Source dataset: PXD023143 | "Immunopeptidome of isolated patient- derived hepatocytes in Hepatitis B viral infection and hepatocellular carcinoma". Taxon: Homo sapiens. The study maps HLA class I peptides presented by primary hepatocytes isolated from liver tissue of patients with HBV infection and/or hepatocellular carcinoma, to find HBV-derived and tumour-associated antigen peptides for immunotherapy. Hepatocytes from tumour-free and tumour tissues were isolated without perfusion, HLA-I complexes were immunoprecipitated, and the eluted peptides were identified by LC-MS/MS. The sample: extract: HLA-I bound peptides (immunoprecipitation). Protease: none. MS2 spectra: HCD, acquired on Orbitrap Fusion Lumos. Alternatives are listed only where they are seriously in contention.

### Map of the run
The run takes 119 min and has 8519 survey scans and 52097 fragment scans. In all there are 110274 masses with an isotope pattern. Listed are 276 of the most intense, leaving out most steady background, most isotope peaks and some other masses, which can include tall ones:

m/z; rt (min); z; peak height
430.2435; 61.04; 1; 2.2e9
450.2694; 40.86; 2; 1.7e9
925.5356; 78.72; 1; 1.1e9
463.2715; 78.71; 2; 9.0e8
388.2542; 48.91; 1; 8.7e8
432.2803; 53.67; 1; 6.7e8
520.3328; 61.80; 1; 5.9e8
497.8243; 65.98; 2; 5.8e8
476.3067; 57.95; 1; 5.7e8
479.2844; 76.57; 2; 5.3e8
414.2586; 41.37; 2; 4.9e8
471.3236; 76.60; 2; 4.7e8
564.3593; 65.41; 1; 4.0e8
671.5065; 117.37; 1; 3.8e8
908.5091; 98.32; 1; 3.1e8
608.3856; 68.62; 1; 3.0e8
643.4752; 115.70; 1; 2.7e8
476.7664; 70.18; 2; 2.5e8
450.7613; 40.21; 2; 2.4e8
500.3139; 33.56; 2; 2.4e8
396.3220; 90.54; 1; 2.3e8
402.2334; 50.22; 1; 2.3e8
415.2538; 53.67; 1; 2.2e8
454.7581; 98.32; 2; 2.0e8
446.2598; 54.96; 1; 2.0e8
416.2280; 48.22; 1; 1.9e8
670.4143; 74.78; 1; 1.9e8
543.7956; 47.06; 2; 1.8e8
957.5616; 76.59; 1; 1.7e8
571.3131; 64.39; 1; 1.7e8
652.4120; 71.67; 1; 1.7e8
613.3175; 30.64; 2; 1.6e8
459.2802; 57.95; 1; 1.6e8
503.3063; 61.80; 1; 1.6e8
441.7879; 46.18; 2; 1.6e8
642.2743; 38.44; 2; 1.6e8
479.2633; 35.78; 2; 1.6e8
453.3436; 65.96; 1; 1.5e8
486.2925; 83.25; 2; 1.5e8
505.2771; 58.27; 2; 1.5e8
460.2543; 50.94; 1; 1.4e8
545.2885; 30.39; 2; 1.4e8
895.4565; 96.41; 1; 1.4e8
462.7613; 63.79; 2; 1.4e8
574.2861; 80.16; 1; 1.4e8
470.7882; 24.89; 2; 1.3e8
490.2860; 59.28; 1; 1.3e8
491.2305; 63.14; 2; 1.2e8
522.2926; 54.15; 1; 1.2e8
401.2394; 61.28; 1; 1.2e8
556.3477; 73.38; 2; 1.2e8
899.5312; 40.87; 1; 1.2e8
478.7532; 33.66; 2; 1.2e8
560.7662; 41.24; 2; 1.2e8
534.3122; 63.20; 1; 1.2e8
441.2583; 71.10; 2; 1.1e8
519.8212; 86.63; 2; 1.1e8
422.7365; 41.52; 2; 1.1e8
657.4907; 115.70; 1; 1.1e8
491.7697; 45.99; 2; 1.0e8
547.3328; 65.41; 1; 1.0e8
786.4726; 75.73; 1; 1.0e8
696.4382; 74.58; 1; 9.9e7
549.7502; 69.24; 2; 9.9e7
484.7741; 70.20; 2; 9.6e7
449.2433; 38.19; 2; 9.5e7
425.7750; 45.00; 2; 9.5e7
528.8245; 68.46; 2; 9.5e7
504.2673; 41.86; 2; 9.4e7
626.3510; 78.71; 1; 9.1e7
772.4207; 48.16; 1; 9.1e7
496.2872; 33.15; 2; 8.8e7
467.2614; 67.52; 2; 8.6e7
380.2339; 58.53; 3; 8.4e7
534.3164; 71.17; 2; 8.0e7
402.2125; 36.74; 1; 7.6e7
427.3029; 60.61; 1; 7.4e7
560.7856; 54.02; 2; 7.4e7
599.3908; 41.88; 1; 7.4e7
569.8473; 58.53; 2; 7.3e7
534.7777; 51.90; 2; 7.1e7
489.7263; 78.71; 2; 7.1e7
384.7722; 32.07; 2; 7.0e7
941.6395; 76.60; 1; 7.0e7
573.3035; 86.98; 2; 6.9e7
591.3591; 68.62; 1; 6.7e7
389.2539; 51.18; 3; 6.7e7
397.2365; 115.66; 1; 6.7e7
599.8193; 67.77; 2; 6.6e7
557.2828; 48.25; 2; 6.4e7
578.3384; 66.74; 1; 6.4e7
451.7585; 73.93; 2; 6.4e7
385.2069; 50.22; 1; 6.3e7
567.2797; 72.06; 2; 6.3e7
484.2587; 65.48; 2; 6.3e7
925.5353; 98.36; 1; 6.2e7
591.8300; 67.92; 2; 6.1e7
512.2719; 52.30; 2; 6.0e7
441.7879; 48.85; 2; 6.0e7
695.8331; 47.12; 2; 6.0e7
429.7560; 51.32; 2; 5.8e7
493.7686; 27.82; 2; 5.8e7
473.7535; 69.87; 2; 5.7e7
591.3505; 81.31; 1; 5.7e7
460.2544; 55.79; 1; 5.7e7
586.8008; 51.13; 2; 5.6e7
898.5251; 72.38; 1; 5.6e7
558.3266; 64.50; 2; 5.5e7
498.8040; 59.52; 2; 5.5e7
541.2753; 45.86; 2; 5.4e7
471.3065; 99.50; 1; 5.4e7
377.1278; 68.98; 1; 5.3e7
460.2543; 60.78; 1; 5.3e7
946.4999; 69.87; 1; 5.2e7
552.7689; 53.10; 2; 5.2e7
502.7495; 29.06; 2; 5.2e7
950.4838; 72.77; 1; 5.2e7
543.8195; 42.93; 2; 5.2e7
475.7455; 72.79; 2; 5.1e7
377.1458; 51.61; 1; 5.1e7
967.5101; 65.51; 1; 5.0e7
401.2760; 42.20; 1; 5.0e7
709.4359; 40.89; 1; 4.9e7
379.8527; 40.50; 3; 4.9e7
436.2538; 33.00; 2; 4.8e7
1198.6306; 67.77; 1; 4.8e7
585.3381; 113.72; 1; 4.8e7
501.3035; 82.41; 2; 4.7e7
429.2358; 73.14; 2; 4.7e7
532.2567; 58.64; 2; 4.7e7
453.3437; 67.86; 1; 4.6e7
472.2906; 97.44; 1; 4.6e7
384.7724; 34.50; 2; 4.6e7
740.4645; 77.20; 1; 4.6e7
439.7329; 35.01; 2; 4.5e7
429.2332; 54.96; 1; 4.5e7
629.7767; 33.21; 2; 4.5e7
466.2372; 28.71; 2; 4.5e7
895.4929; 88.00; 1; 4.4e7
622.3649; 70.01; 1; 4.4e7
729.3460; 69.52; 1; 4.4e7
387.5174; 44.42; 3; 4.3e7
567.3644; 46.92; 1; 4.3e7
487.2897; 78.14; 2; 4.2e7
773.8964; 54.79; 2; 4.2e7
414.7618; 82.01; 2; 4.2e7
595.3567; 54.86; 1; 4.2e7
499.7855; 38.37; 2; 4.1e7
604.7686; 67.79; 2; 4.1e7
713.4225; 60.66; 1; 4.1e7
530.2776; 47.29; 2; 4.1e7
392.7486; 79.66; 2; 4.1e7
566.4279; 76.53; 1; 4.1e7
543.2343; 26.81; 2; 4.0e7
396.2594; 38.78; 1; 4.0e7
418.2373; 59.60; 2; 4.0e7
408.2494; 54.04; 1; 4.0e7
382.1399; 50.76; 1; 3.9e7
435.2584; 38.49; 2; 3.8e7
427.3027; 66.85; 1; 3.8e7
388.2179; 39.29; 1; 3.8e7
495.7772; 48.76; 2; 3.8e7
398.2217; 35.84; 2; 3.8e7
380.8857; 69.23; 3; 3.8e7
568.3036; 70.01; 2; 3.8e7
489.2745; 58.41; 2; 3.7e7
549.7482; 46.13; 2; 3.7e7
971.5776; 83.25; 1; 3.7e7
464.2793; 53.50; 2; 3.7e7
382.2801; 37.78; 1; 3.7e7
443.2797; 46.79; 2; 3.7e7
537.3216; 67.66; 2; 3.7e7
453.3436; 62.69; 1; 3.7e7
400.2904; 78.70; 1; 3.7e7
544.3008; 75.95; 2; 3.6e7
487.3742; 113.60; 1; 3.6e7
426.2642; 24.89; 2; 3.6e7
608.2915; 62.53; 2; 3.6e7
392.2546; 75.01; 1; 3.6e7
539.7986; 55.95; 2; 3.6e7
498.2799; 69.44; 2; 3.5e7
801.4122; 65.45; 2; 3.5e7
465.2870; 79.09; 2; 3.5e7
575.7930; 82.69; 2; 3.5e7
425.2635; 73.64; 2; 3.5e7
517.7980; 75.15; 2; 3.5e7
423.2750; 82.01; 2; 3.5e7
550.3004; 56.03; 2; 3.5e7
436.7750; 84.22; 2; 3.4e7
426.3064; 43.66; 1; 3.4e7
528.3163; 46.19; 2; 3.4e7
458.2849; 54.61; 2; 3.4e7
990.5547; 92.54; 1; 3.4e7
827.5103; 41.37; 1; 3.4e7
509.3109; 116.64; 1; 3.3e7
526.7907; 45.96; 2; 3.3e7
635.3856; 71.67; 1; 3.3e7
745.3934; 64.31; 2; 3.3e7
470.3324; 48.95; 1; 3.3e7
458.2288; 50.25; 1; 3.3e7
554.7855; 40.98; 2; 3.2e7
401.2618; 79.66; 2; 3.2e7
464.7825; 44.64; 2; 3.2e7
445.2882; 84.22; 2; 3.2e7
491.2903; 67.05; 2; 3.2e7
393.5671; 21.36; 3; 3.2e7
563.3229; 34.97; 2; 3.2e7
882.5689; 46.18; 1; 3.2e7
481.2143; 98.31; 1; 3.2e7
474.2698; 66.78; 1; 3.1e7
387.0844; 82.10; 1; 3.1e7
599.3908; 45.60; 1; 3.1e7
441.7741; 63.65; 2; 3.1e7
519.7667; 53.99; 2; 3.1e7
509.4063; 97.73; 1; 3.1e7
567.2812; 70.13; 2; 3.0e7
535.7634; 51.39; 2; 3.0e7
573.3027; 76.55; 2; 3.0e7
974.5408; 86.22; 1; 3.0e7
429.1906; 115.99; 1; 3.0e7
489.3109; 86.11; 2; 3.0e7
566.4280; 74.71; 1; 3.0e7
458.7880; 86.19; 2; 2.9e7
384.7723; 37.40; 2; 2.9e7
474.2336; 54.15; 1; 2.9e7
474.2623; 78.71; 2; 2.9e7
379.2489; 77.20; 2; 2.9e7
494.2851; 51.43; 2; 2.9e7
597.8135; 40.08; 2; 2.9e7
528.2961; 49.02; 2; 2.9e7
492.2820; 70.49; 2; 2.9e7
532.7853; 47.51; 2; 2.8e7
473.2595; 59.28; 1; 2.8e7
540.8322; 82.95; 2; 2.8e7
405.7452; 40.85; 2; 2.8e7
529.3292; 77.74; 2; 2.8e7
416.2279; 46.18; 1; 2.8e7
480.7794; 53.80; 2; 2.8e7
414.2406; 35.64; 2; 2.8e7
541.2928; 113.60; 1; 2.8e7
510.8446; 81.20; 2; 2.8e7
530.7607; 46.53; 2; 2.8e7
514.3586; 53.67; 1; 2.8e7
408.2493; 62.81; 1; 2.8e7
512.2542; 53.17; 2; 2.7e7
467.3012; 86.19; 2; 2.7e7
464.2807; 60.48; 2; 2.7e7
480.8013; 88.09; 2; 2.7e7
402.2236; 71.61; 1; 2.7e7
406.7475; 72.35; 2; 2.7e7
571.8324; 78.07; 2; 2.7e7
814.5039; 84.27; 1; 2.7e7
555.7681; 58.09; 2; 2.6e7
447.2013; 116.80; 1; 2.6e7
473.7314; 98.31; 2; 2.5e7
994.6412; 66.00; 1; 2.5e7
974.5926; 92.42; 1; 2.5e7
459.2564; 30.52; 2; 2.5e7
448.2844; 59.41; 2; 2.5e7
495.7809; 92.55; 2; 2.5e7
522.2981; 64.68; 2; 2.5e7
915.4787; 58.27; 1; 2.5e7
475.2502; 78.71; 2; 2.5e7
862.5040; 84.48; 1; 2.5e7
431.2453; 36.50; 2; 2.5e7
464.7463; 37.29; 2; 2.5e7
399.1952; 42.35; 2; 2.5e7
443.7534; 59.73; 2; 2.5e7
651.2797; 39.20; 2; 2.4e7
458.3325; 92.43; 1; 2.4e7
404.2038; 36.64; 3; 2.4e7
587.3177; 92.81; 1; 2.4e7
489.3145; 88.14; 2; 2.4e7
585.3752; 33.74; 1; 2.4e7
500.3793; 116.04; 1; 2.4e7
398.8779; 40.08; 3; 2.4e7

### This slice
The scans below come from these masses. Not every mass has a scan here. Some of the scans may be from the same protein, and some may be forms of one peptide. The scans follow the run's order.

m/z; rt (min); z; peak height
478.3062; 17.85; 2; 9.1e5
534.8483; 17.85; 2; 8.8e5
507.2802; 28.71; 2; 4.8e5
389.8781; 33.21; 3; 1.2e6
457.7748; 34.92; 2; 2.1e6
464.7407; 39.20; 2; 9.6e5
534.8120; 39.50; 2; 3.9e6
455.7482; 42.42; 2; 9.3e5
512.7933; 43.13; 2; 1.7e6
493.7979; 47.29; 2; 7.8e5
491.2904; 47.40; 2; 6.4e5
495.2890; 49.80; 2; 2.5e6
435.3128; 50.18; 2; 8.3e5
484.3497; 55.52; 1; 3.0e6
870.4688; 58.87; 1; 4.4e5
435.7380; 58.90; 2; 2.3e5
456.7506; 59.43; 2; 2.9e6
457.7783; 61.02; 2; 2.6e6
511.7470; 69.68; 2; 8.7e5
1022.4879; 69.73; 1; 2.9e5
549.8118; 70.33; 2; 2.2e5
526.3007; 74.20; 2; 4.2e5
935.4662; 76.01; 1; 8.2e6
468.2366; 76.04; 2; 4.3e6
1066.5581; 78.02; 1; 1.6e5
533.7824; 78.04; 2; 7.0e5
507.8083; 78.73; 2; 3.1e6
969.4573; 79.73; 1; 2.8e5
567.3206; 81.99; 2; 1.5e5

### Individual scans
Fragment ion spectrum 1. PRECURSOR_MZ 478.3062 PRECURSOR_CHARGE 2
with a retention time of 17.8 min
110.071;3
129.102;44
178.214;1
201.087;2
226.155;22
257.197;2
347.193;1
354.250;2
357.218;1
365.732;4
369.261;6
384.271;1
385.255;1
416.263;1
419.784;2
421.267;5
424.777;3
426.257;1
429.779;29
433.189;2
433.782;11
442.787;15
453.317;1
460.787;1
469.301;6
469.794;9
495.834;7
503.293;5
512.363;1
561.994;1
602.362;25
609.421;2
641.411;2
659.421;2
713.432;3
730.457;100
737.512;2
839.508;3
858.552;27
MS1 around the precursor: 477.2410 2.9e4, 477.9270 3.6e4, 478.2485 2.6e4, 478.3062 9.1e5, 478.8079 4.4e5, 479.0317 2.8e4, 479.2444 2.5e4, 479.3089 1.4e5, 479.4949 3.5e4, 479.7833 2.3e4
Fragment assignments: 347.193 y3 +KEA, 503.293 y4 +R, 602.362 y5 +V, 730.457 y6 +K, 365.732 y6^2, 858.552 y7 +K, 429.779 y7^2, 226.155 b2 +PK, 354.250 b3 +K, 453.317 b4 +V, 609.421 b5 +R, 737.512 b6 +K, 369.261 b6^2, 433.782 b7^2 +E, 201.087 y2-18, 713.432 y6-17, 357.218 y6-17^2, 421.267 y7-17^2, 424.777 b7-18^2, 469.301 precursor-18^2, 469.794 precursor-17^2, 257.197 int. KK, 384.271 int. KVR, 512.363 int. KKVR
Peptide: PKKVRKEA (98%)
From: Dipeptidyl peptidase 9 (DPP9, Q86TI2)

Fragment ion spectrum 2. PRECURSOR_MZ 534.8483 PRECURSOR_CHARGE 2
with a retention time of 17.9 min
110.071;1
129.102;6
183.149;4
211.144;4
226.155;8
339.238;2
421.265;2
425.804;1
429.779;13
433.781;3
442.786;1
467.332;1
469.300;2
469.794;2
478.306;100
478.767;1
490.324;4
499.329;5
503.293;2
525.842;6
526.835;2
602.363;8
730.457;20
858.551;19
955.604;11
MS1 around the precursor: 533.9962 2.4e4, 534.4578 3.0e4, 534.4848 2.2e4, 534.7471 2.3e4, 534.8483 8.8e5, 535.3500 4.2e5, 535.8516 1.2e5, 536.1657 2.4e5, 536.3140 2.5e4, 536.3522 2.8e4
Relative to scan 1, this peptide measures about 113.08 Da heavier. The peaks in common include scan 1's y4, y5, y6, y7 and y7^2. Shifted by that mass, divided by the ion's charge: that scan's b2 to 339.238 (b3 here), b3 to 467.332 (b4 here), b6^2 to 425.804 (b7^2 here), b7^2 to 490.324 (b8^2 here).
Fragment assignments: 503.293 y4, 602.363 y5 +V, 730.457 y6 +K, 858.551 y7 +K, 429.779 y7^2, 955.604 y8 +P, 478.306 y8^2, 211.144 b2 +IP, 339.238 b3 +K, 467.332 b4 +K, 425.804 b7^2 +VRK, 490.324 b8^2 +E, 421.265 y7-17^2, 469.300 y8-18^2, 469.794 y8-17^2, 183.149 a2, 525.842 precursor-18^2, 226.155 int. PK
Peptide: IPKKVRKEA (99%)
From: Dipeptidyl peptidase 9 (DPP9, Q86TI2)

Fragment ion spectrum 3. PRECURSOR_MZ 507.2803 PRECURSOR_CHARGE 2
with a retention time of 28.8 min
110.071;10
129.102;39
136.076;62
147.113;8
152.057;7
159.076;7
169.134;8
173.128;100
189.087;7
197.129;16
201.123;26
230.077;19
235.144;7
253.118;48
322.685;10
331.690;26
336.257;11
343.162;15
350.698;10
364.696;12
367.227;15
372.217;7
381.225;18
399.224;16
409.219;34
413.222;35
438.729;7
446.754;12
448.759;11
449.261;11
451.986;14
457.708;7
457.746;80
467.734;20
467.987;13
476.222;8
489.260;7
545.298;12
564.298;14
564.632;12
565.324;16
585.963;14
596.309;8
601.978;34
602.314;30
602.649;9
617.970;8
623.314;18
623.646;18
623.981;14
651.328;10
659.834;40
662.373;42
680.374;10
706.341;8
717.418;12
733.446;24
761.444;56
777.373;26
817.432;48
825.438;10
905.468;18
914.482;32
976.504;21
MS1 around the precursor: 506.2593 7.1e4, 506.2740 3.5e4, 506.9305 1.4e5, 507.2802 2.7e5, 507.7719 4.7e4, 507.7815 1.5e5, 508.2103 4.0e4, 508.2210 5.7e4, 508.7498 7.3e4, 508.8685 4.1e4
Fragment assignments: 253.118 y2 +YA, 680.374 y6, 817.432 y7 +H, 409.219 y7^2, 914.482 y8 +P, 457.746 y8^2, 197.129 b2 +VP, 662.373 b6, 331.690 b6^2, 761.444 b7 +V, 381.225 b7^2, 322.685 b6-18^2, 372.217 b7-18^2, 169.134 a2, 733.446 a7, 110.071 H immonium, 136.076 Y immonium
Peptide: VPHRATVYA (99%)
From: Protein arginine N-methyltransferase 7 (PRMT7, Q9NVM4)

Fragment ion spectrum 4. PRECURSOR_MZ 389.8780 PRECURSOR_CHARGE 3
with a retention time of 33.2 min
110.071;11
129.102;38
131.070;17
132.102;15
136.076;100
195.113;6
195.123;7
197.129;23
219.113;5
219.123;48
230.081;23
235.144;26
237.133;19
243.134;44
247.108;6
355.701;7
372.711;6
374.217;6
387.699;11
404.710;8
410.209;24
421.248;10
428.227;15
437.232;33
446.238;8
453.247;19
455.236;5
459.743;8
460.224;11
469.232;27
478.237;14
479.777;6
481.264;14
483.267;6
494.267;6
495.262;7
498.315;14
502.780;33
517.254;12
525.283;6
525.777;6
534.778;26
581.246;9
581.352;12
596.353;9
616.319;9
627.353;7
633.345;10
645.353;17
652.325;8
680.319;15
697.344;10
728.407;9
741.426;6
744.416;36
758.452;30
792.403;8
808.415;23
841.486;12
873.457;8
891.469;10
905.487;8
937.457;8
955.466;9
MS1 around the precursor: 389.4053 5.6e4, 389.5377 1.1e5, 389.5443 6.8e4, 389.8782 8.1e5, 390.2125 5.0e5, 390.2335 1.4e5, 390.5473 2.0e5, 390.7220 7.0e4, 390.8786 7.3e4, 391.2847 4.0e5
Fragment assignments: 132.102 y1 +I, 195.123 y3^2 +KE, 758.452 y6 +NRV, 905.487 y7 +M[Oxidation], 453.247 y7^2, 534.778 y8^2 +Y, 680.319 b5, 243.134 y2-18, 741.426 y6-17, 841.486 y7-64, 421.248 y7-64^2, 502.780 y8-64^2, 525.777 y8-18^2, 616.319 b5-64, 235.144 a2, 652.325 a5, 498.315 int. NRVK, 517.254 int. M[Oxidation]NRV, 581.246 int. YM[Oxidation]NR, 136.076 Y immonium
Peptide: VYM[Oxidation]NRVKEI (99%)
From: Nuclear nucleic acid-binding protein C1D (C1D, Q13901)

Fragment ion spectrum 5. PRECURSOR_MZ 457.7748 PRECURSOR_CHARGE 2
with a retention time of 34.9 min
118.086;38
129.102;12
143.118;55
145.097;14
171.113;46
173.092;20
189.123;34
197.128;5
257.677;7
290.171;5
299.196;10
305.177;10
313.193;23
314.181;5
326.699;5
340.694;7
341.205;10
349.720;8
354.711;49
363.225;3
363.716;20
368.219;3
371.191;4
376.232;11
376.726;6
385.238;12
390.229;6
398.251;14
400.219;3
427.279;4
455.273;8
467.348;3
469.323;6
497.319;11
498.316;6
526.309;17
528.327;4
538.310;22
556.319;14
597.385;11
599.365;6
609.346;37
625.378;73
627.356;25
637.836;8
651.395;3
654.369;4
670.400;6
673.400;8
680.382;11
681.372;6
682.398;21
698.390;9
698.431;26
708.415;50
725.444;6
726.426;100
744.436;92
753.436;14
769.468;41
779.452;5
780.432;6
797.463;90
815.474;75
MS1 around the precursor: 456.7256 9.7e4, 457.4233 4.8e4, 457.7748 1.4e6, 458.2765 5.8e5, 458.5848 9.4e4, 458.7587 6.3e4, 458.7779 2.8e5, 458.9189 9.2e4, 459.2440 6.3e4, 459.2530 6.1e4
Fragment assignments: 118.086 y1 +V, 189.123 y2 +A, 290.171 y3 +T, 673.400 y6 +RVQ, 744.436 y7 +A, 815.474 y8 +A, 171.113 b2 +VA, 398.251 b4 +AR, 497.319 b5 +V, 625.378 b6 +Q, 313.193 b6^2, 726.426 b7 +T, 363.716 b7^2, 797.463 b8 +A, 400.219 y4-18, 708.415 b7-18, 354.711 b7-18^2, 779.452 b8-18, 780.432 b8-17, 390.229 b8-18^2, 143.118 a2, 469.323 a5, 597.385 a6, 698.431 a7, 769.468 a8, 145.097 int. TA-28, 173.092 int. TA, 455.273 int. ARVQ
Peptide: VAARVQTAV (99%)
From: Charged multivesicular body protein 1b (CHMP1B, Q7LBR1)

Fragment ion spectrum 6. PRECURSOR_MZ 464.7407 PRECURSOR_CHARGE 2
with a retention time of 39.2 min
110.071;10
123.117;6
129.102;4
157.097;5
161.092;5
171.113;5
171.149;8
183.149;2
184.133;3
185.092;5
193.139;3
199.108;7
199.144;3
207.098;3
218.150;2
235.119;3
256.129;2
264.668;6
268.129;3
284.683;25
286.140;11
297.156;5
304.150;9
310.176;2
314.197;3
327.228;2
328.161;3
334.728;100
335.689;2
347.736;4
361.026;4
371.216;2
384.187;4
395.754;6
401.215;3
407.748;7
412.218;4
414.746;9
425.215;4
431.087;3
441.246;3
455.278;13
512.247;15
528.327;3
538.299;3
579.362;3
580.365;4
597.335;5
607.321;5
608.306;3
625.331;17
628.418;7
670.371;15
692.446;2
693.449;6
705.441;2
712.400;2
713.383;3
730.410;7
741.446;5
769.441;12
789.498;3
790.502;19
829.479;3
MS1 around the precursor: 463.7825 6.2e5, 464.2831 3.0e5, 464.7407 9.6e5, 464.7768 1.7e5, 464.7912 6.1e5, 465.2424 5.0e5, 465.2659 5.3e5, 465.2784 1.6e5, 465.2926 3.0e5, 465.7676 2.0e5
Fragment assignments: 207.098 y2 +TS, 304.150 y3 +P, 185.092 b2 +SP, 256.129 b3 +A, 384.187 b4 +Q, 512.247 b5 +Q, 625.331 b6 +L, 286.140 y3-18, 607.321 b6-18, 608.306 b6-17, 157.097 a2, 597.335 a6
Peptide: SPAQQLPTS (99%)
From: Transcription factor MafB (MAFB, Q9Y5Q3)

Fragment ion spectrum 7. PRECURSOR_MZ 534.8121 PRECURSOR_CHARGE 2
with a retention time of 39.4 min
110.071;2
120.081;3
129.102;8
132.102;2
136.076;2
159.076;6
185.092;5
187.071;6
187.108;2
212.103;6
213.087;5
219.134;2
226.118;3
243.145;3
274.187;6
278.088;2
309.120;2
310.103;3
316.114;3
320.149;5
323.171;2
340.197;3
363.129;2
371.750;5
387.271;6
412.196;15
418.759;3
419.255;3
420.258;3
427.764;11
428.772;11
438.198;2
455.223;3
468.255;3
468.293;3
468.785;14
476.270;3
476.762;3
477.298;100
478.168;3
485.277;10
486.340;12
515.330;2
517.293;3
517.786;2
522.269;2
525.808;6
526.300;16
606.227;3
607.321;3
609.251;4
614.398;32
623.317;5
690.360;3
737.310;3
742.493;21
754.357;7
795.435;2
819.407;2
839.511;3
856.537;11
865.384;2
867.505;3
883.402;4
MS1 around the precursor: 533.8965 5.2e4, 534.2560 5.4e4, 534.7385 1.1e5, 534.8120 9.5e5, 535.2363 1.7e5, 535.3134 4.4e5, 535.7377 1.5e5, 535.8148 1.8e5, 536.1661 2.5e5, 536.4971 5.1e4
Fragment assignments: 274.187 y2 +RV, 387.271 y3 +I, 486.340 y4 +V, 614.398 y5 +Q, 742.493 y6 +K, 371.750 y6^2, 856.537 y7 +N, 428.772 y7^2, 477.298 y8^2 +P, 213.087 b2 +DP, 455.223 b4 +NK, 795.435 b7 +QVI, 476.270 b8^2 +R, 839.511 y7-17, 420.258 y7-17^2, 468.785 y8-17^2, 309.120 b3-18, 310.103 b3-17, 438.198 b4-17, 185.092 a2, 525.808 precursor-18^2, 526.300 precursor-17^2, 212.103 int. PN, 243.145 int. NK, 340.197 int. PNK, 468.255 int. PNKQ
Peptide: DPNKQVIRV (99%)
From: Eukaryotic translation initiation factor 3 subunit D (EIF3D, O15371)
Likely also present: DAEM[Oxidation]TTRMV (2+), giving 187.071 b2, 316.114 b3, 607.321 y5, 754.357 y6, 883.402 y7

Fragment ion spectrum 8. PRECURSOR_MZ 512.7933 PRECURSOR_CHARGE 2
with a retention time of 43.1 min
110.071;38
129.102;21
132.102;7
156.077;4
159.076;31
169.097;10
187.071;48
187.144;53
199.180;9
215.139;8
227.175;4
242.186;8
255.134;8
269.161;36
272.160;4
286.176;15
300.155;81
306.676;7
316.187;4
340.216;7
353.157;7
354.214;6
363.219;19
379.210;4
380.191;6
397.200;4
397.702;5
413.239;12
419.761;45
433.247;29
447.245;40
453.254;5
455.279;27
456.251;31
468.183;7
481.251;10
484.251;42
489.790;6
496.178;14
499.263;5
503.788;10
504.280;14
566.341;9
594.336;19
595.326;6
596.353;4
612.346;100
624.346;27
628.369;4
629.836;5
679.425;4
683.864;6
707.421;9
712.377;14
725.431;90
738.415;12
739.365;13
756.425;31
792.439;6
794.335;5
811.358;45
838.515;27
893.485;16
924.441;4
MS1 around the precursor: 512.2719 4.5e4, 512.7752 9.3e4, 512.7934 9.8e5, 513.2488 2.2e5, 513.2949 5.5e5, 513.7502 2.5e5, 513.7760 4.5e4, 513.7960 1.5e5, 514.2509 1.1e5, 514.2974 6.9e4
Fragment assignments: 132.102 y1 +I, 269.161 y2 +H, 484.251 y4 +SQ, 612.346 y5 +K, 306.676 y5^2, 725.431 y6 +L, 363.219 y6^2, 838.515 y7 +L, 419.761 y7^2, 455.279 y8^2 +A, 187.071 b2 +DA, 300.155 b3 +L, 413.239 b4 +L, 628.369 b6 +KS, 756.425 b7 +Q, 893.485 b8 +H, 447.245 b8^2, 379.210 y3-18, 380.191 y3-17, 594.336 y5-18, 595.326 y5-17, 707.421 y6-18, 354.214 y6-18^2, 738.415 b7-18, 159.076 a2, 272.160 a3, 503.788 precursor-18^2, 504.280 precursor-17^2, 199.180 int. LL-28, 227.175 int. LL, 242.186 int. LK, 353.157 int. SQH, 481.251 int. KSQH, 110.071 H immonium
Peptide: DALLKSQHI (99%)
From: Short-chain dehydrogenase/reductase 3 (DHRS3, O75911)

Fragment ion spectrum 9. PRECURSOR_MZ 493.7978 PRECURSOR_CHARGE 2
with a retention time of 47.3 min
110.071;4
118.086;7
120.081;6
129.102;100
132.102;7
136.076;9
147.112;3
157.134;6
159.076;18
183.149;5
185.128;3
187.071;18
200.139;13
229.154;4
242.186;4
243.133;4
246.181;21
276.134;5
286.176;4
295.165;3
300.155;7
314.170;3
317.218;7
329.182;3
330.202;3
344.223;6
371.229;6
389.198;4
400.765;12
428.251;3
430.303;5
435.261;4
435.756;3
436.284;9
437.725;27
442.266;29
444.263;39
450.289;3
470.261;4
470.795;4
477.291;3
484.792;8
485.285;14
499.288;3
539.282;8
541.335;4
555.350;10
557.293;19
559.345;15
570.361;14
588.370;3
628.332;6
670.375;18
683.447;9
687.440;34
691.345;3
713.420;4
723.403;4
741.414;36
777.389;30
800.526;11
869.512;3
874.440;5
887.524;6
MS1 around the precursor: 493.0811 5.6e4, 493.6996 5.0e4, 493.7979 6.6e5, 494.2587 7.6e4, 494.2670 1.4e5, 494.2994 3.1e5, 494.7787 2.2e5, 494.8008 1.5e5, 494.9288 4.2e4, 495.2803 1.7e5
Fragment assignments: 118.086 y1 +V, 246.181 y2 +K, 317.218 y3 +A, 430.303 y4 +I, 559.345 y5 +E, 687.440 y6 +K, 344.223 y6^2, 800.526 y7 +I, 400.765 y7^2, 436.284 y8^2 +A, 187.071 b2 +DA, 300.155 b3 +I, 428.251 b4 +K, 557.293 b5 +E, 670.375 b6 +I, 741.414 b7 +A, 869.512 b8 +K, 435.261 b8^2, 229.154 y2-17, 541.335 y5-18, 539.282 b5-18, 723.403 b7-18, 159.076 a2, 713.420 a7, 484.792 precursor-18^2, 485.285 precursor-17^2, 157.134 int. AI-28, 185.128 int. AI, 200.139 int. AK, 242.186 int. IK, 243.133 int. EI, 314.170 int. EIA, 371.229 int. IKE, 442.266 int. AIKE
Peptide: DAIKEIAKV (99%)
From: Zinc finger protein Rlf (RLF, Q13129)

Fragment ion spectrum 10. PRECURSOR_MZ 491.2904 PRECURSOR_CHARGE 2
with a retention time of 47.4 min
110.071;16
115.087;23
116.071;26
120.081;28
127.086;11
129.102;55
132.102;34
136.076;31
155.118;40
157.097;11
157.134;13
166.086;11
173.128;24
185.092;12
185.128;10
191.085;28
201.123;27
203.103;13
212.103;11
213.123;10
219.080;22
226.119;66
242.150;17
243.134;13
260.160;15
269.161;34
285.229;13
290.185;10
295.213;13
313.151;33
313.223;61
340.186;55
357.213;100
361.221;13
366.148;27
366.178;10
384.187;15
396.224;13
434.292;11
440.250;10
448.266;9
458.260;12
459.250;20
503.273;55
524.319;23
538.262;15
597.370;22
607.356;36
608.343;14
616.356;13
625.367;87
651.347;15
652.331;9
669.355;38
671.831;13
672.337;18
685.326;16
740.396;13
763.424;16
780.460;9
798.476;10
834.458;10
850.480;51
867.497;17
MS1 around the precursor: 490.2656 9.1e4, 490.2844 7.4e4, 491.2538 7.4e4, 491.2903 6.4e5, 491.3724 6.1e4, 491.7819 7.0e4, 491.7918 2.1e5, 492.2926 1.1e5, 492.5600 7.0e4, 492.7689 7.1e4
Fragment assignments: 132.102 y1 +L, 260.160 y2 +Q, 357.213 y3 +P, 458.260 y4 +T, 669.355 y6 +PN, 740.396 y7 +A, 313.223 b3 +KIA, 524.319 b5 +PN, 625.367 b6 +T, 850.480 b8 +PQ, 242.150 y2-18, 243.134 y2-17, 340.186 y3-17, 440.250 y4-18, 651.347 y6-18, 652.331 y6-17, 295.213 b3-18, 607.356 b6-18, 608.343 b6-17, 285.229 a3, 597.370 a6, 157.134 int. IA-28, 185.128 int. IA, 212.103 int. PN, 226.119 int. PQ, 313.151 int. PNT, 384.187 int. APNT, 396.224 int. IAPN, 538.262 int. PNTPQ
Peptide: KIAPNTPQL (99%)
From: BOS complex subunit NOMO1 (NOMO1, Q15155) (or a close relative)

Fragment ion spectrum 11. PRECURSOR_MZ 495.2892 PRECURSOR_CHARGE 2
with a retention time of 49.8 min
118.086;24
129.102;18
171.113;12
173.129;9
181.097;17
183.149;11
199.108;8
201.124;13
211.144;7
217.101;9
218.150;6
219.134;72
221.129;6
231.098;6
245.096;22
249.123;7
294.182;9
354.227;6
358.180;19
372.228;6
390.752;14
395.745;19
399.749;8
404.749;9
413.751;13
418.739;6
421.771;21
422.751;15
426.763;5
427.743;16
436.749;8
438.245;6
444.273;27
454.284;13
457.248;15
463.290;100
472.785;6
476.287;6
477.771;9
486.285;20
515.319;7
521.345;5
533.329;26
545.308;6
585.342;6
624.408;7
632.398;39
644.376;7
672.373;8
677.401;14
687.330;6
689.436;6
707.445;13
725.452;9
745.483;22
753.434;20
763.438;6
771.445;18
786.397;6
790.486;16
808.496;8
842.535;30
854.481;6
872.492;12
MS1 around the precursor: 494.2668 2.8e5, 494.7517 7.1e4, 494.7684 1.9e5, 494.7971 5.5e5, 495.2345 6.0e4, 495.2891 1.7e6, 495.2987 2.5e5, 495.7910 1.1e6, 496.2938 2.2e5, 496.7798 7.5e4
Fragment assignments: 118.086 y1 +V, 219.134 y2 +T, 533.329 y5 +KSV, 632.398 y6 +V, 745.483 y7 +L, 842.535 y8 +P, 421.771 y8^2, 245.096 b2 +M[Oxidation]P, 358.180 b3 +L, 457.248 b4 +V, 585.342 b5 +K, 672.373 b6 +S, 771.445 b7 +V, 872.492 b8 +T, 436.749 b8^2, 201.124 y2-18, 515.319 y5-18, 181.097 b2-64, 294.182 b3-64, 521.345 b5-64, 707.445 b7-64, 753.434 b7-18, 808.496 b8-64, 854.481 b8-18, 427.743 b8-18^2, 217.101 a2, 644.376 a6, 463.290 precursor-64^2, 486.285 precursor-18^2, 183.149 int. PL-28, 211.144 int. PL, 624.408 int. PLVKSV
Peptide: M[Oxidation]PLVKSVTV (99%)
From: Endoplasmic reticulum aminopeptidase 1 (ERAP1, Q9NZ08)

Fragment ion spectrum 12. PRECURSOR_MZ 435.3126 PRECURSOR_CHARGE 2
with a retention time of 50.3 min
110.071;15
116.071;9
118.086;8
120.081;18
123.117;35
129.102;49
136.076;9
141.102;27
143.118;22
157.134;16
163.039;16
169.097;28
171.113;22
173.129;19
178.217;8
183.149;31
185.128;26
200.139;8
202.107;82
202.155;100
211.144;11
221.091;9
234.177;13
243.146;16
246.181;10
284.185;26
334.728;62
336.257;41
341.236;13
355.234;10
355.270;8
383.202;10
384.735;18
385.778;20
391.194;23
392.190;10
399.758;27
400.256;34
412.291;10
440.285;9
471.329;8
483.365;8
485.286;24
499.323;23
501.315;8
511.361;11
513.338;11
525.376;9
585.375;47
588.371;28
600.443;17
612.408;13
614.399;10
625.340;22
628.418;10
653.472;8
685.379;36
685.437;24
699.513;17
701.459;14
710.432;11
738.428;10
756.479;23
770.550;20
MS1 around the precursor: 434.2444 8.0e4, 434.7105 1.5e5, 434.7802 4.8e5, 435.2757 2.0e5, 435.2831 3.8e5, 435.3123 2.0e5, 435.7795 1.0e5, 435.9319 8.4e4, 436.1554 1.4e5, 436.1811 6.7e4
Fragment assignments: 118.086 y1 +V, 246.181 y2 +K, 600.443 y5 +KIL, 699.513 y6 +V, 770.550 y7 +A, 385.778 y7^2, 171.113 b2 +VA, 511.361 b5 +VKI, 143.118 a2, 483.365 a5
Peptide: VAVKILKV (90%)
From: RAF proto-oncogene serine/threonine-protein kinase (RAF1, P04049)

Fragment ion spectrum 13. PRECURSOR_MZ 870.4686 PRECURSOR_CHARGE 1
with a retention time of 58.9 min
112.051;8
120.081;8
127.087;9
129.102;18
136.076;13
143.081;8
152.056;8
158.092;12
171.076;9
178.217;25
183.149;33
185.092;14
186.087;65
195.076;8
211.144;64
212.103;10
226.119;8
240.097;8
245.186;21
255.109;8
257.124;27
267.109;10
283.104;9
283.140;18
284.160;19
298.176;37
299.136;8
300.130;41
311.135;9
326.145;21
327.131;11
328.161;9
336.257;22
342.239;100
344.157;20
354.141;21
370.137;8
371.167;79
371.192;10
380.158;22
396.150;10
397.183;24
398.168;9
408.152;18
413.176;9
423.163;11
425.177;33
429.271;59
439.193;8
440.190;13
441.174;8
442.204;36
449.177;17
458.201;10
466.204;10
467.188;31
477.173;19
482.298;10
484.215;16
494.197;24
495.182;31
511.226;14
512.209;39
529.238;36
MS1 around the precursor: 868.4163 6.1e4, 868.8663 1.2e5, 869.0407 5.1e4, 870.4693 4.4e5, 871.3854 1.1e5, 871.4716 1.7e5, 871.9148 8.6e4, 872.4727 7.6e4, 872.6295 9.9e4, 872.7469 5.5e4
Fragment assignments: 245.186 y2 +LI, 342.239 y3 +P, 429.271 y4 +S, 186.087 b2 +NA, 300.130 b3 +N, 371.167 b4 +A, 442.204 b5 +A, 529.238 b6 +S, 482.298 y5-18, 354.141 b4-17, 425.177 b5-17, 511.226 b6-18, 512.209 b6-17, 158.092 a2, 143.081 int. AA, 183.149 int. PL-28, 185.092 int. SP, 211.144 int. PL, 257.124 int. ANA, 298.176 int. SPL, 328.161 int. ANAA, 344.157 int. NAAS
Peptide: NANAASPLI (99%)
From: BOS complex subunit NOMO1 (NOMO1, Q15155) (or a close relative)

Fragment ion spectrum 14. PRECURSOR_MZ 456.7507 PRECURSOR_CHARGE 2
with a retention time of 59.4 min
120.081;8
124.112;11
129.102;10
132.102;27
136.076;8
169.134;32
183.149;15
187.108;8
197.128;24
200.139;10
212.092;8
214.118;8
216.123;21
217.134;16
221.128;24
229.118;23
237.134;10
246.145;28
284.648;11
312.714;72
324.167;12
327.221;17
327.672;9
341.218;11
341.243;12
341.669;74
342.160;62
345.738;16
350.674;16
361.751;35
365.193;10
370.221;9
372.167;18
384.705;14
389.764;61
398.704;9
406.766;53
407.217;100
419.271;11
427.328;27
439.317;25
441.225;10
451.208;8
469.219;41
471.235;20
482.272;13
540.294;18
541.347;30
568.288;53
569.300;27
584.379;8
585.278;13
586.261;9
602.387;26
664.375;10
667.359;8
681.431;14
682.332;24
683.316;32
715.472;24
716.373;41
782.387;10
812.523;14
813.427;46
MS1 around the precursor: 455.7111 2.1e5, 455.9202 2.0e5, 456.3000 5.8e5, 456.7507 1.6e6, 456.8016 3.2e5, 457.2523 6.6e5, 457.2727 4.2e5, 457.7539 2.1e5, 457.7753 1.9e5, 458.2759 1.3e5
Fragment assignments: 132.102 y1 +I, 246.145 y2 +N, 482.272 y4 +HV, 569.300 y5 +S, 716.373 y6 +F, 813.427 y7 +P, 407.217 y7^2, 197.128 b2 +VP, 568.288 b5 +FSH, 284.648 b5^2, 667.359 b6 +V, 229.118 y2-17, 398.704 y7-17^2, 169.134 a2, 540.294 a5, 324.167 int. SHV, 372.167 int. FSH, 469.219 int. PFSH, 471.235 int. FSHV, 682.332 int. PFSHVN, 120.081 F immonium
Peptide: VPFSHVNI (99%)
From: ER membrane protein complex subunit 1 (EMC1, Q8N766)

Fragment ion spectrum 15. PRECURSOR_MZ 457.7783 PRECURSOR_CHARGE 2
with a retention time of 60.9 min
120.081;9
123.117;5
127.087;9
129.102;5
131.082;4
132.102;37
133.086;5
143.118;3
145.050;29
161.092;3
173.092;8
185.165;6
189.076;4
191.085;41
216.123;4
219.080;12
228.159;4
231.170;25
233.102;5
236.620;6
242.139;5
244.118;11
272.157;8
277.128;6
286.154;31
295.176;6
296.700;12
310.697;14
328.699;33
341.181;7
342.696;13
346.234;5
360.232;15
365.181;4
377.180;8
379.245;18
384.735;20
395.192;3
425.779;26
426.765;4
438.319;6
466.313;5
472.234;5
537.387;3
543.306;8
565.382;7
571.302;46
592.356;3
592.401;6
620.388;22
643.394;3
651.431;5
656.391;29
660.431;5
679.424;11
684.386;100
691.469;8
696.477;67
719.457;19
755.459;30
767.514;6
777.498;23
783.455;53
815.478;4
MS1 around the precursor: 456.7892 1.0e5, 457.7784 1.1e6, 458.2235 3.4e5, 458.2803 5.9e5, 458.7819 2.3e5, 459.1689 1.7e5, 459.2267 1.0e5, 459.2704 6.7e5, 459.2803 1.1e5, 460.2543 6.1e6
Fragment assignments: 132.102 y1 +I, 231.170 y2 +V, 696.477 y6, 767.514 y7 +A, 219.080 b2 +M[Oxidation]A, 472.234 b4 +PR, 236.620 b4^2, 571.302 b5 +V, 286.154 b5^2, 684.386 b6 +I, 342.696 b6^2, 783.455 b7 +V, 620.388 b6-64, 719.457 b7-64, 191.085 a2, 543.306 a5, 656.391 a6, 755.459 a7, 425.779 precursor-64^2, 466.313 int. PRVI, 565.382 int. PRVIV
Peptide: M[Oxidation]APRVIVI (99%)
From: Transmembrane protein 204 (TMEM204, Q9BSN7)

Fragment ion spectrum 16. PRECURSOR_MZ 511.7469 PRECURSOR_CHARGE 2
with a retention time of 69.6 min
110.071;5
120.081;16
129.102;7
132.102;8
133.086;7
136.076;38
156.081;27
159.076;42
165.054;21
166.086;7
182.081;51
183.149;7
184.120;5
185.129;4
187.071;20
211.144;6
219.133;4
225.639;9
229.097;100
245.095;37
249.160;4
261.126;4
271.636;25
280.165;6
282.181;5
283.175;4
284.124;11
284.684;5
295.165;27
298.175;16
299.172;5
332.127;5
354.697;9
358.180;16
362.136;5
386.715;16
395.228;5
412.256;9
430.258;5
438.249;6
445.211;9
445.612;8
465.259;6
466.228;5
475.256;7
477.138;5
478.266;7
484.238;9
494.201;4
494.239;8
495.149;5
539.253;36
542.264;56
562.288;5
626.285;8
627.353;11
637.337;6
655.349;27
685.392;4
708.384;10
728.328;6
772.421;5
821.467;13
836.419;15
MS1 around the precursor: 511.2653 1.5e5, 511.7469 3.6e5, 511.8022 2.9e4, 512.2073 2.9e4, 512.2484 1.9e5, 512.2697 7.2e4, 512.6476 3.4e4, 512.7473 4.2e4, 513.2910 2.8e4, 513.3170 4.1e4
Fragment assignments: 182.081 y1 +Y, 295.165 y2 +L, 539.253 y4 +PM[Oxidation], 626.285 y5 +S, 836.419 y7 +PL, 187.071 b2 +DA, 284.124 b3 +P, 484.238 b5 +LS, 728.328 b7 +PM[Oxidation], 475.256 y4-64, 562.288 y5-64, 772.421 y7-64, 466.228 b5-18, 159.076 a2, 280.165 int. PLS-18, 282.181 int. APL, 298.175 int. PLS, 332.127 int. SPM[Oxidation], 358.180 int. PM[Oxidation]L, 395.228 int. PLSP, 445.211 int. LSPM[Oxidation], 542.264 int. PLSPM[Oxidation], 655.349 int. PLSPM[Oxidation]L, 136.076 Y immonium
Peptide: DAPLSPM[Oxidation]LY (99%)
From: Forkhead box protein O3 (FOXO3, O43524)

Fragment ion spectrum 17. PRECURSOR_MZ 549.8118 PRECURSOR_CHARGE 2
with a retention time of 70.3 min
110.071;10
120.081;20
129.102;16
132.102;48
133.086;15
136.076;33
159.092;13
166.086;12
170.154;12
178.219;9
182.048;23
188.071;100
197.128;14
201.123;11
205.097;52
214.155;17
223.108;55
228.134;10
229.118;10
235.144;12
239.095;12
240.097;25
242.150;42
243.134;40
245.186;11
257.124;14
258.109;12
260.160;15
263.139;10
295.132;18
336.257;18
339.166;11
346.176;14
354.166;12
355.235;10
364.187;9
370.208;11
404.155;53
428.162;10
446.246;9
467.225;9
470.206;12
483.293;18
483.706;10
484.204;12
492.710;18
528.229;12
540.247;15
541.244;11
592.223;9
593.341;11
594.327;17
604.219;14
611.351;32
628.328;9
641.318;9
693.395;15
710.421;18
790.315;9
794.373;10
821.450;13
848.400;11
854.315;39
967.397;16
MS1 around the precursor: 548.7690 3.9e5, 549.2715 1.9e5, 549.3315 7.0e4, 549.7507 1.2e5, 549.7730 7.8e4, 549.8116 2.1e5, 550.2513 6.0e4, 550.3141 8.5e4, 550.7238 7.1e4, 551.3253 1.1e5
Fragment assignments: 132.102 y1 +L, 260.160 y2 +Q, 242.150 b2 +QL, 355.235 b3 +I, 483.293 b4 +Q, 611.351 b5 +Q, 710.421 b6 +V, 243.134 y2-17, 593.341 b5-18, 594.327 b5-17, 693.395 b6-17, 821.450 b7-18, 214.155 a2, 370.208 int. IQQ
Peptide: QLIQQVEQL (99%)
From: Transcription factor MafB (MAFB, Q9Y5Q3)

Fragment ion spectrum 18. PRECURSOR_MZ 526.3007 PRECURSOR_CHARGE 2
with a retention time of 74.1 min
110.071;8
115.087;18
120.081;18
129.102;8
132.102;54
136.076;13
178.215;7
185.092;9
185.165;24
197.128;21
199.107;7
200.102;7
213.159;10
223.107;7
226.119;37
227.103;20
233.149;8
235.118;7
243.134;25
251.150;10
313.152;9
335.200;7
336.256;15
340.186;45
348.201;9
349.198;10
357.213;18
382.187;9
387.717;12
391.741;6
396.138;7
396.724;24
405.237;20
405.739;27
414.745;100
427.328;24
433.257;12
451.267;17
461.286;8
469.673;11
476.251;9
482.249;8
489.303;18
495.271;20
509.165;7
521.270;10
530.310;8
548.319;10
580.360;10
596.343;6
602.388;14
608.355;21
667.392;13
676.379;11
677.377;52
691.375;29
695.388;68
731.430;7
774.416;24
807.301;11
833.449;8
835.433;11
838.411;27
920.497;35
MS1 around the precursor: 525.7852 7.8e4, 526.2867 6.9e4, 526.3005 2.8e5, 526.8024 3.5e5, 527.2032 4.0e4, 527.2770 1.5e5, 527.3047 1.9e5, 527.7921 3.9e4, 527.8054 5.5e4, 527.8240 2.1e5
Fragment assignments: 132.102 y1 +I, 357.213 y3 +PQ, 382.187 b3 +FPH, 495.271 b4 +L, 608.355 b5 +L, 695.388 b6 +S, 348.201 b6^2, 396.724 b7^2 +P, 920.497 b8 +Q, 243.134 y2-17, 340.186 y3-17, 677.377 b6-18, 387.717 b7-18^2, 580.360 a5, 667.392 a6, 313.152 int. SPQ, 451.267 int. HLLS, 461.286 int. PHLL, 548.319 int. PHLLS, 110.071 H immonium, 120.081 F immonium
Peptide: FPHLLSPQI (99%)
From: Endosomal/lysosomal proton channel TMEM175 (TMEM175, Q9BSA9)

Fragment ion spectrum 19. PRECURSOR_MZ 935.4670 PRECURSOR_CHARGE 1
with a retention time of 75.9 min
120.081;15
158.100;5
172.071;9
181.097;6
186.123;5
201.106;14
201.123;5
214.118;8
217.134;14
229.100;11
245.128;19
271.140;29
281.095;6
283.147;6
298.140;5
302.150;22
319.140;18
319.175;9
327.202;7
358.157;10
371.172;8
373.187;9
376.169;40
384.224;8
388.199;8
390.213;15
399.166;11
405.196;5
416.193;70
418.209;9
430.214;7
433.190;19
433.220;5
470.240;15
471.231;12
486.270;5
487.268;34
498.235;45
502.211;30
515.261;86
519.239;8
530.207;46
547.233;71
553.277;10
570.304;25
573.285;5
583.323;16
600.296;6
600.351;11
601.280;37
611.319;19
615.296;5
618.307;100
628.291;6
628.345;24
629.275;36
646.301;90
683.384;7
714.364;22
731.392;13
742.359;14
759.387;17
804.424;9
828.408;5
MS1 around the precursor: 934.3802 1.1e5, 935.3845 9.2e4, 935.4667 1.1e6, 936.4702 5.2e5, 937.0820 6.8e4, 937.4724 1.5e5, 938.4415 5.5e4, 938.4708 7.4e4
Fragment assignments: 804.424 y8, 229.100 b2 +MP, 376.169 b3 +F, 433.190 b4 +G, 547.233 b5 +N, 646.301 b6 +V, 759.387 b7 +I, 530.207 b5-17, 628.291 b6-18, 629.275 b6-17, 742.359 b7-17, 828.408 b8-18, 201.106 a2, 405.196 a4, 519.239 a5, 618.307 a6, 731.392 a7, 271.140 int. GNV, 302.150 int. PFG, 319.140 int. FGN, 327.202 int. NVI, 384.224 int. GNVI, 416.193 int. PFGN, 418.209 int. FGNV, 515.261 int. PFGNV, 628.345 int. PFGNVI, 120.081 F immonium
Peptide: MPFGNVISA (99%)
From: CUGBP Elav-like family member 2 (CELF2, O95319)

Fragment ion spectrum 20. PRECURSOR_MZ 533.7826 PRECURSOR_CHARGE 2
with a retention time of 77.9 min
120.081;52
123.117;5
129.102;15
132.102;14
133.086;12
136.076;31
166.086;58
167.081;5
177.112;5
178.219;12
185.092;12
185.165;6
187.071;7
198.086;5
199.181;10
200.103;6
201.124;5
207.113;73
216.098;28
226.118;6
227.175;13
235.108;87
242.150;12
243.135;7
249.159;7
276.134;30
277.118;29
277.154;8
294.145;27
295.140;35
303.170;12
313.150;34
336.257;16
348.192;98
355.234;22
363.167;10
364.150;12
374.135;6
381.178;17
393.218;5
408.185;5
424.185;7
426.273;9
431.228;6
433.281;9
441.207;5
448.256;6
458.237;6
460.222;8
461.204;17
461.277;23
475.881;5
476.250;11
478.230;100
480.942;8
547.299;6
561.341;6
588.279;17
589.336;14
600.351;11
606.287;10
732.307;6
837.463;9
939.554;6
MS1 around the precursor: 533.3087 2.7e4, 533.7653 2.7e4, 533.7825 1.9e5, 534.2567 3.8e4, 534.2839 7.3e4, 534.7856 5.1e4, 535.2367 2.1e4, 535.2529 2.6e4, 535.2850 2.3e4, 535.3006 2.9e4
Fragment assignments: 166.086 y1 +F, 294.145 y2 +Q, 381.178 y3 +S, 478.230 y4 +P, 606.287 y5 +Q, 235.108 b2 +AY, 348.192 b3 +L, 461.277 b4 +L, 589.336 b5 +Q, 276.134 y2-18, 277.118 y2-17, 363.167 y3-18, 364.150 y3-17, 460.222 y4-18, 461.204 y4-17, 588.279 y5-18, 207.113 a2, 433.281 a4, 561.341 a5, 167.081 int. PS-18, 185.092 int. PS, 198.086 int. SQ-18, 199.181 int. LL-28, 216.098 int. SQ, 226.118 int. QP, 227.175 int. LL, 242.150 int. LQ, 249.159 int. YL-28, 277.154 int. YL, 295.140 int. QPS-18, 313.150 int. QPS, 355.234 int. LLQ, 441.207 int. QPSQ, 120.081 F immonium, 136.076 Y immonium
Peptide: AYLLQPSQF (99%)
From: Complement component C8 beta chain (C8B, P07358)

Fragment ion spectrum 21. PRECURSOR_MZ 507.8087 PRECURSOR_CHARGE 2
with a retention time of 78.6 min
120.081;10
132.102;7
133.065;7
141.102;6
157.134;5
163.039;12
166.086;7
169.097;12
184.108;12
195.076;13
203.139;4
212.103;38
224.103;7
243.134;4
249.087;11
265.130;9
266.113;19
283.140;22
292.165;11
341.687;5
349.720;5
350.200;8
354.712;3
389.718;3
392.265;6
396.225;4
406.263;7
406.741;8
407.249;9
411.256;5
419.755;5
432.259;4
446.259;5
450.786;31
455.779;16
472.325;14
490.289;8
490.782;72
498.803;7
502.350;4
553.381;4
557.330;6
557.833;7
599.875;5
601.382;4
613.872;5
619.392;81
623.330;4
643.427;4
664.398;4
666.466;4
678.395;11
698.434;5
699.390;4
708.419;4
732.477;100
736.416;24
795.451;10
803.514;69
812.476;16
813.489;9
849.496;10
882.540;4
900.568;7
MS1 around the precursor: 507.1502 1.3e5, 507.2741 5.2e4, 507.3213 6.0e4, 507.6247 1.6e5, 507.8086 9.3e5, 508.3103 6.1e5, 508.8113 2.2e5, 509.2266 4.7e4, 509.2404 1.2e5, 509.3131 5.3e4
Fragment assignments: 203.139 y2 +IA, 472.325 y4 +RL, 619.392 y5 +F, 732.477 y6 +I, 803.514 y7 +A, 900.568 y8 +P, 450.786 y8^2, 212.103 b2 +NP, 283.140 b3 +A, 396.225 b4 +I, 699.390 b6 +FR, 350.200 b6^2, 812.476 b7 +L, 406.741 b7^2, 195.076 b2-17, 265.130 b3-18, 266.113 b3-17, 341.687 b6-17^2, 795.451 b7-17, 184.108 a2, 498.803 precursor-18^2, 141.102 int. PA-28, 169.097 int. PA, 698.434 int. PAIFRL, 120.081 F immonium
Peptide: NPAIFRLIA (99%)
From: Ethanolamine kinase 1 (ETNK1, Q9HBU6)

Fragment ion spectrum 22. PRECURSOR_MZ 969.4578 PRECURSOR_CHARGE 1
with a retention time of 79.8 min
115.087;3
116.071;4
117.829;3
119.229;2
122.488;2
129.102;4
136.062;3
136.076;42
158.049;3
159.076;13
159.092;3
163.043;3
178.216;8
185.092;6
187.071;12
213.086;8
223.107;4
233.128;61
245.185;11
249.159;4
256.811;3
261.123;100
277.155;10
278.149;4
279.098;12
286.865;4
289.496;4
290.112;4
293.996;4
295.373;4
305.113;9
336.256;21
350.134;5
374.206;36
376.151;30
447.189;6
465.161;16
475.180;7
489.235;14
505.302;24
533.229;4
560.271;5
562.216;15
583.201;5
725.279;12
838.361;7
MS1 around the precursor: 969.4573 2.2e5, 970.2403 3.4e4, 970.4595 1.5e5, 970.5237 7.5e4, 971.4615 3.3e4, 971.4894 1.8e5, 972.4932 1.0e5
Fragment assignments: 245.185 y2 +LI, 505.302 y4 +PY, 187.071 b2 +DA, 350.134 b3 +Y, 465.161 b4 +D, 562.216 b5 +P, 725.279 b6 +Y, 838.361 b7 +L, 159.076 a2, 374.206 int. PYL, 376.151 int. YDP, 447.189 int. AYDP, 489.235 int. DPYL, 136.076 Y immonium
Peptide: DAYDPYLI (98%)
From: Cyclin-Q (CCNQ, Q8N1B3)

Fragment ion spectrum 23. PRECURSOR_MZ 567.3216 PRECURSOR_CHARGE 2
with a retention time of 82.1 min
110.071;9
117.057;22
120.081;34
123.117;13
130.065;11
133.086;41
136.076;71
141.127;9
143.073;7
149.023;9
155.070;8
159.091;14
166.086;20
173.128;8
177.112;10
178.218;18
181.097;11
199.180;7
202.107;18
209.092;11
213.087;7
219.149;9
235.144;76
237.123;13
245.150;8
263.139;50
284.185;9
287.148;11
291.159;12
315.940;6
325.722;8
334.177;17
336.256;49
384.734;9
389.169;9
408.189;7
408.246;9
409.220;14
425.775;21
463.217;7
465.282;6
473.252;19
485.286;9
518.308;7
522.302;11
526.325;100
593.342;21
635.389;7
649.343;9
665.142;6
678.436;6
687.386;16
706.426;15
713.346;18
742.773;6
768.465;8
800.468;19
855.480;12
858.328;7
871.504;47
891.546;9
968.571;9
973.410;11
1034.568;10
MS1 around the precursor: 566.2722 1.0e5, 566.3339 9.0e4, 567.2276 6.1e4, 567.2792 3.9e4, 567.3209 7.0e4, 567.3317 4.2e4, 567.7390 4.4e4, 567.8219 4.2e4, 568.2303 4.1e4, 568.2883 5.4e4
Fragment assignments: 166.086 y1 +F, 473.252 y4 +HGI, 687.386 y6 +LT, 800.468 y7 +I, 871.504 y8 +A, 1034.568 y9 +Y, 263.139 b2 +VY, 334.177 b3 +A, 855.480 b8, 235.144 a2, 409.220 int. LTHG, 465.282 int. ILTH, 110.071 H immonium, 120.081 F immonium, 136.076 Y immonium
Peptide: VYAILTHGIF (99%)
From: Ribose-phosphate pyrophosphokinase 1 (PRPS1, P60891) (or a close relative)

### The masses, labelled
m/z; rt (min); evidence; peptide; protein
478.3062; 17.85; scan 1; PKKVRKEA; DPP9
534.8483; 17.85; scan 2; IPKKVRKEA; DPP9
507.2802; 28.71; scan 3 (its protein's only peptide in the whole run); VPHRATVYA; PRMT7 (rests on one peptide)
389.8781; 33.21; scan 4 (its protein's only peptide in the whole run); VYM[Oxidation]NRVKEI; C1D (rests on one peptide)
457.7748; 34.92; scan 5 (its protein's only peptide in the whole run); VAARVQTAV; CHMP1B (rests on one peptide)
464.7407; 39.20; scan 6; SPAQQLPTS; MAFB
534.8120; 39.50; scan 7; DPNKQVIRV; EIF3D
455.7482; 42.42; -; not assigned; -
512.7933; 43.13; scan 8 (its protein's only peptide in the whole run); DALLKSQHI; DHRS3 (rests on one peptide)
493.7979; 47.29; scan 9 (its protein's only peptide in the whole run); DAIKEIAKV; RLF (rests on one peptide)
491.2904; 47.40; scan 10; KIAPNTPQL; NOMO1 (or a close relative)
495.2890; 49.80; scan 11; M[Oxidation]PLVKSVTV; ERAP1
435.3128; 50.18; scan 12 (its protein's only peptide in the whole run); VAVKILKV; RAF1 (rests on one peptide)
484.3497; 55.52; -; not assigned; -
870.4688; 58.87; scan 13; NANAASPLI; NOMO1 (or a close relative)
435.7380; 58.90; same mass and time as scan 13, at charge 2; NANAASPLI; NOMO1 (or a close relative)
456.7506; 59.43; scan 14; VPFSHVNI; EMC1
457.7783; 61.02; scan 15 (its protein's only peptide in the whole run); M[Oxidation]APRVIVI; TMEM204 (rests on one peptide)
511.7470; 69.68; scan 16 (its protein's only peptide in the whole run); DAPLSPM[Oxidation]LY; FOXO3 (rests on one peptide)
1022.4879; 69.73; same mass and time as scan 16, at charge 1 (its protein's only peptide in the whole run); DAPLSPM[Oxidation]LY; FOXO3 (rests on one peptide)
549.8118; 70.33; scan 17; QLIQQVEQL; MAFB
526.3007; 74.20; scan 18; FPHLLSPQI; TMEM175
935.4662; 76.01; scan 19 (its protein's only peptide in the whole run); MPFGNVISA; CELF2 (rests on one peptide)
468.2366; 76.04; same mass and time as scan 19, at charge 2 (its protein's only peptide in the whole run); MPFGNVISA; CELF2 (rests on one peptide)
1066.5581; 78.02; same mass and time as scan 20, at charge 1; AYLLQPSQF; C8B
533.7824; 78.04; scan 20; AYLLQPSQF; C8B
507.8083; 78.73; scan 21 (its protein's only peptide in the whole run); NPAIFRLIA; ETNK1 (rests on one peptide)
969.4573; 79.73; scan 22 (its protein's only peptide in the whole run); DAYDPYLI; CCNQ (rests on one peptide)
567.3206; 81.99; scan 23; VYAILTHGIF; PRPS1 (or a close relative)

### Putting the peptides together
- Scans 1 and 2: 2 peptides of Dipeptidyl peptidase 9 (DPP9, Q86TI2). These scans cover residues 91-99 of its 863 residues.
- Scans 6 and 17: 2 peptides of Transcription factor MafB (MAFB, Q9Y5Q3). These scans cover residues 178-186 and 272-280 of its 323 residues.
- Scans 10 and 13: 2 peptides of BOS complex subunit NOMO1 (NOMO1, Q15155). These scans cover residues 205-213 and 392-400 of its 1222 residues. Each could also come from a close relative.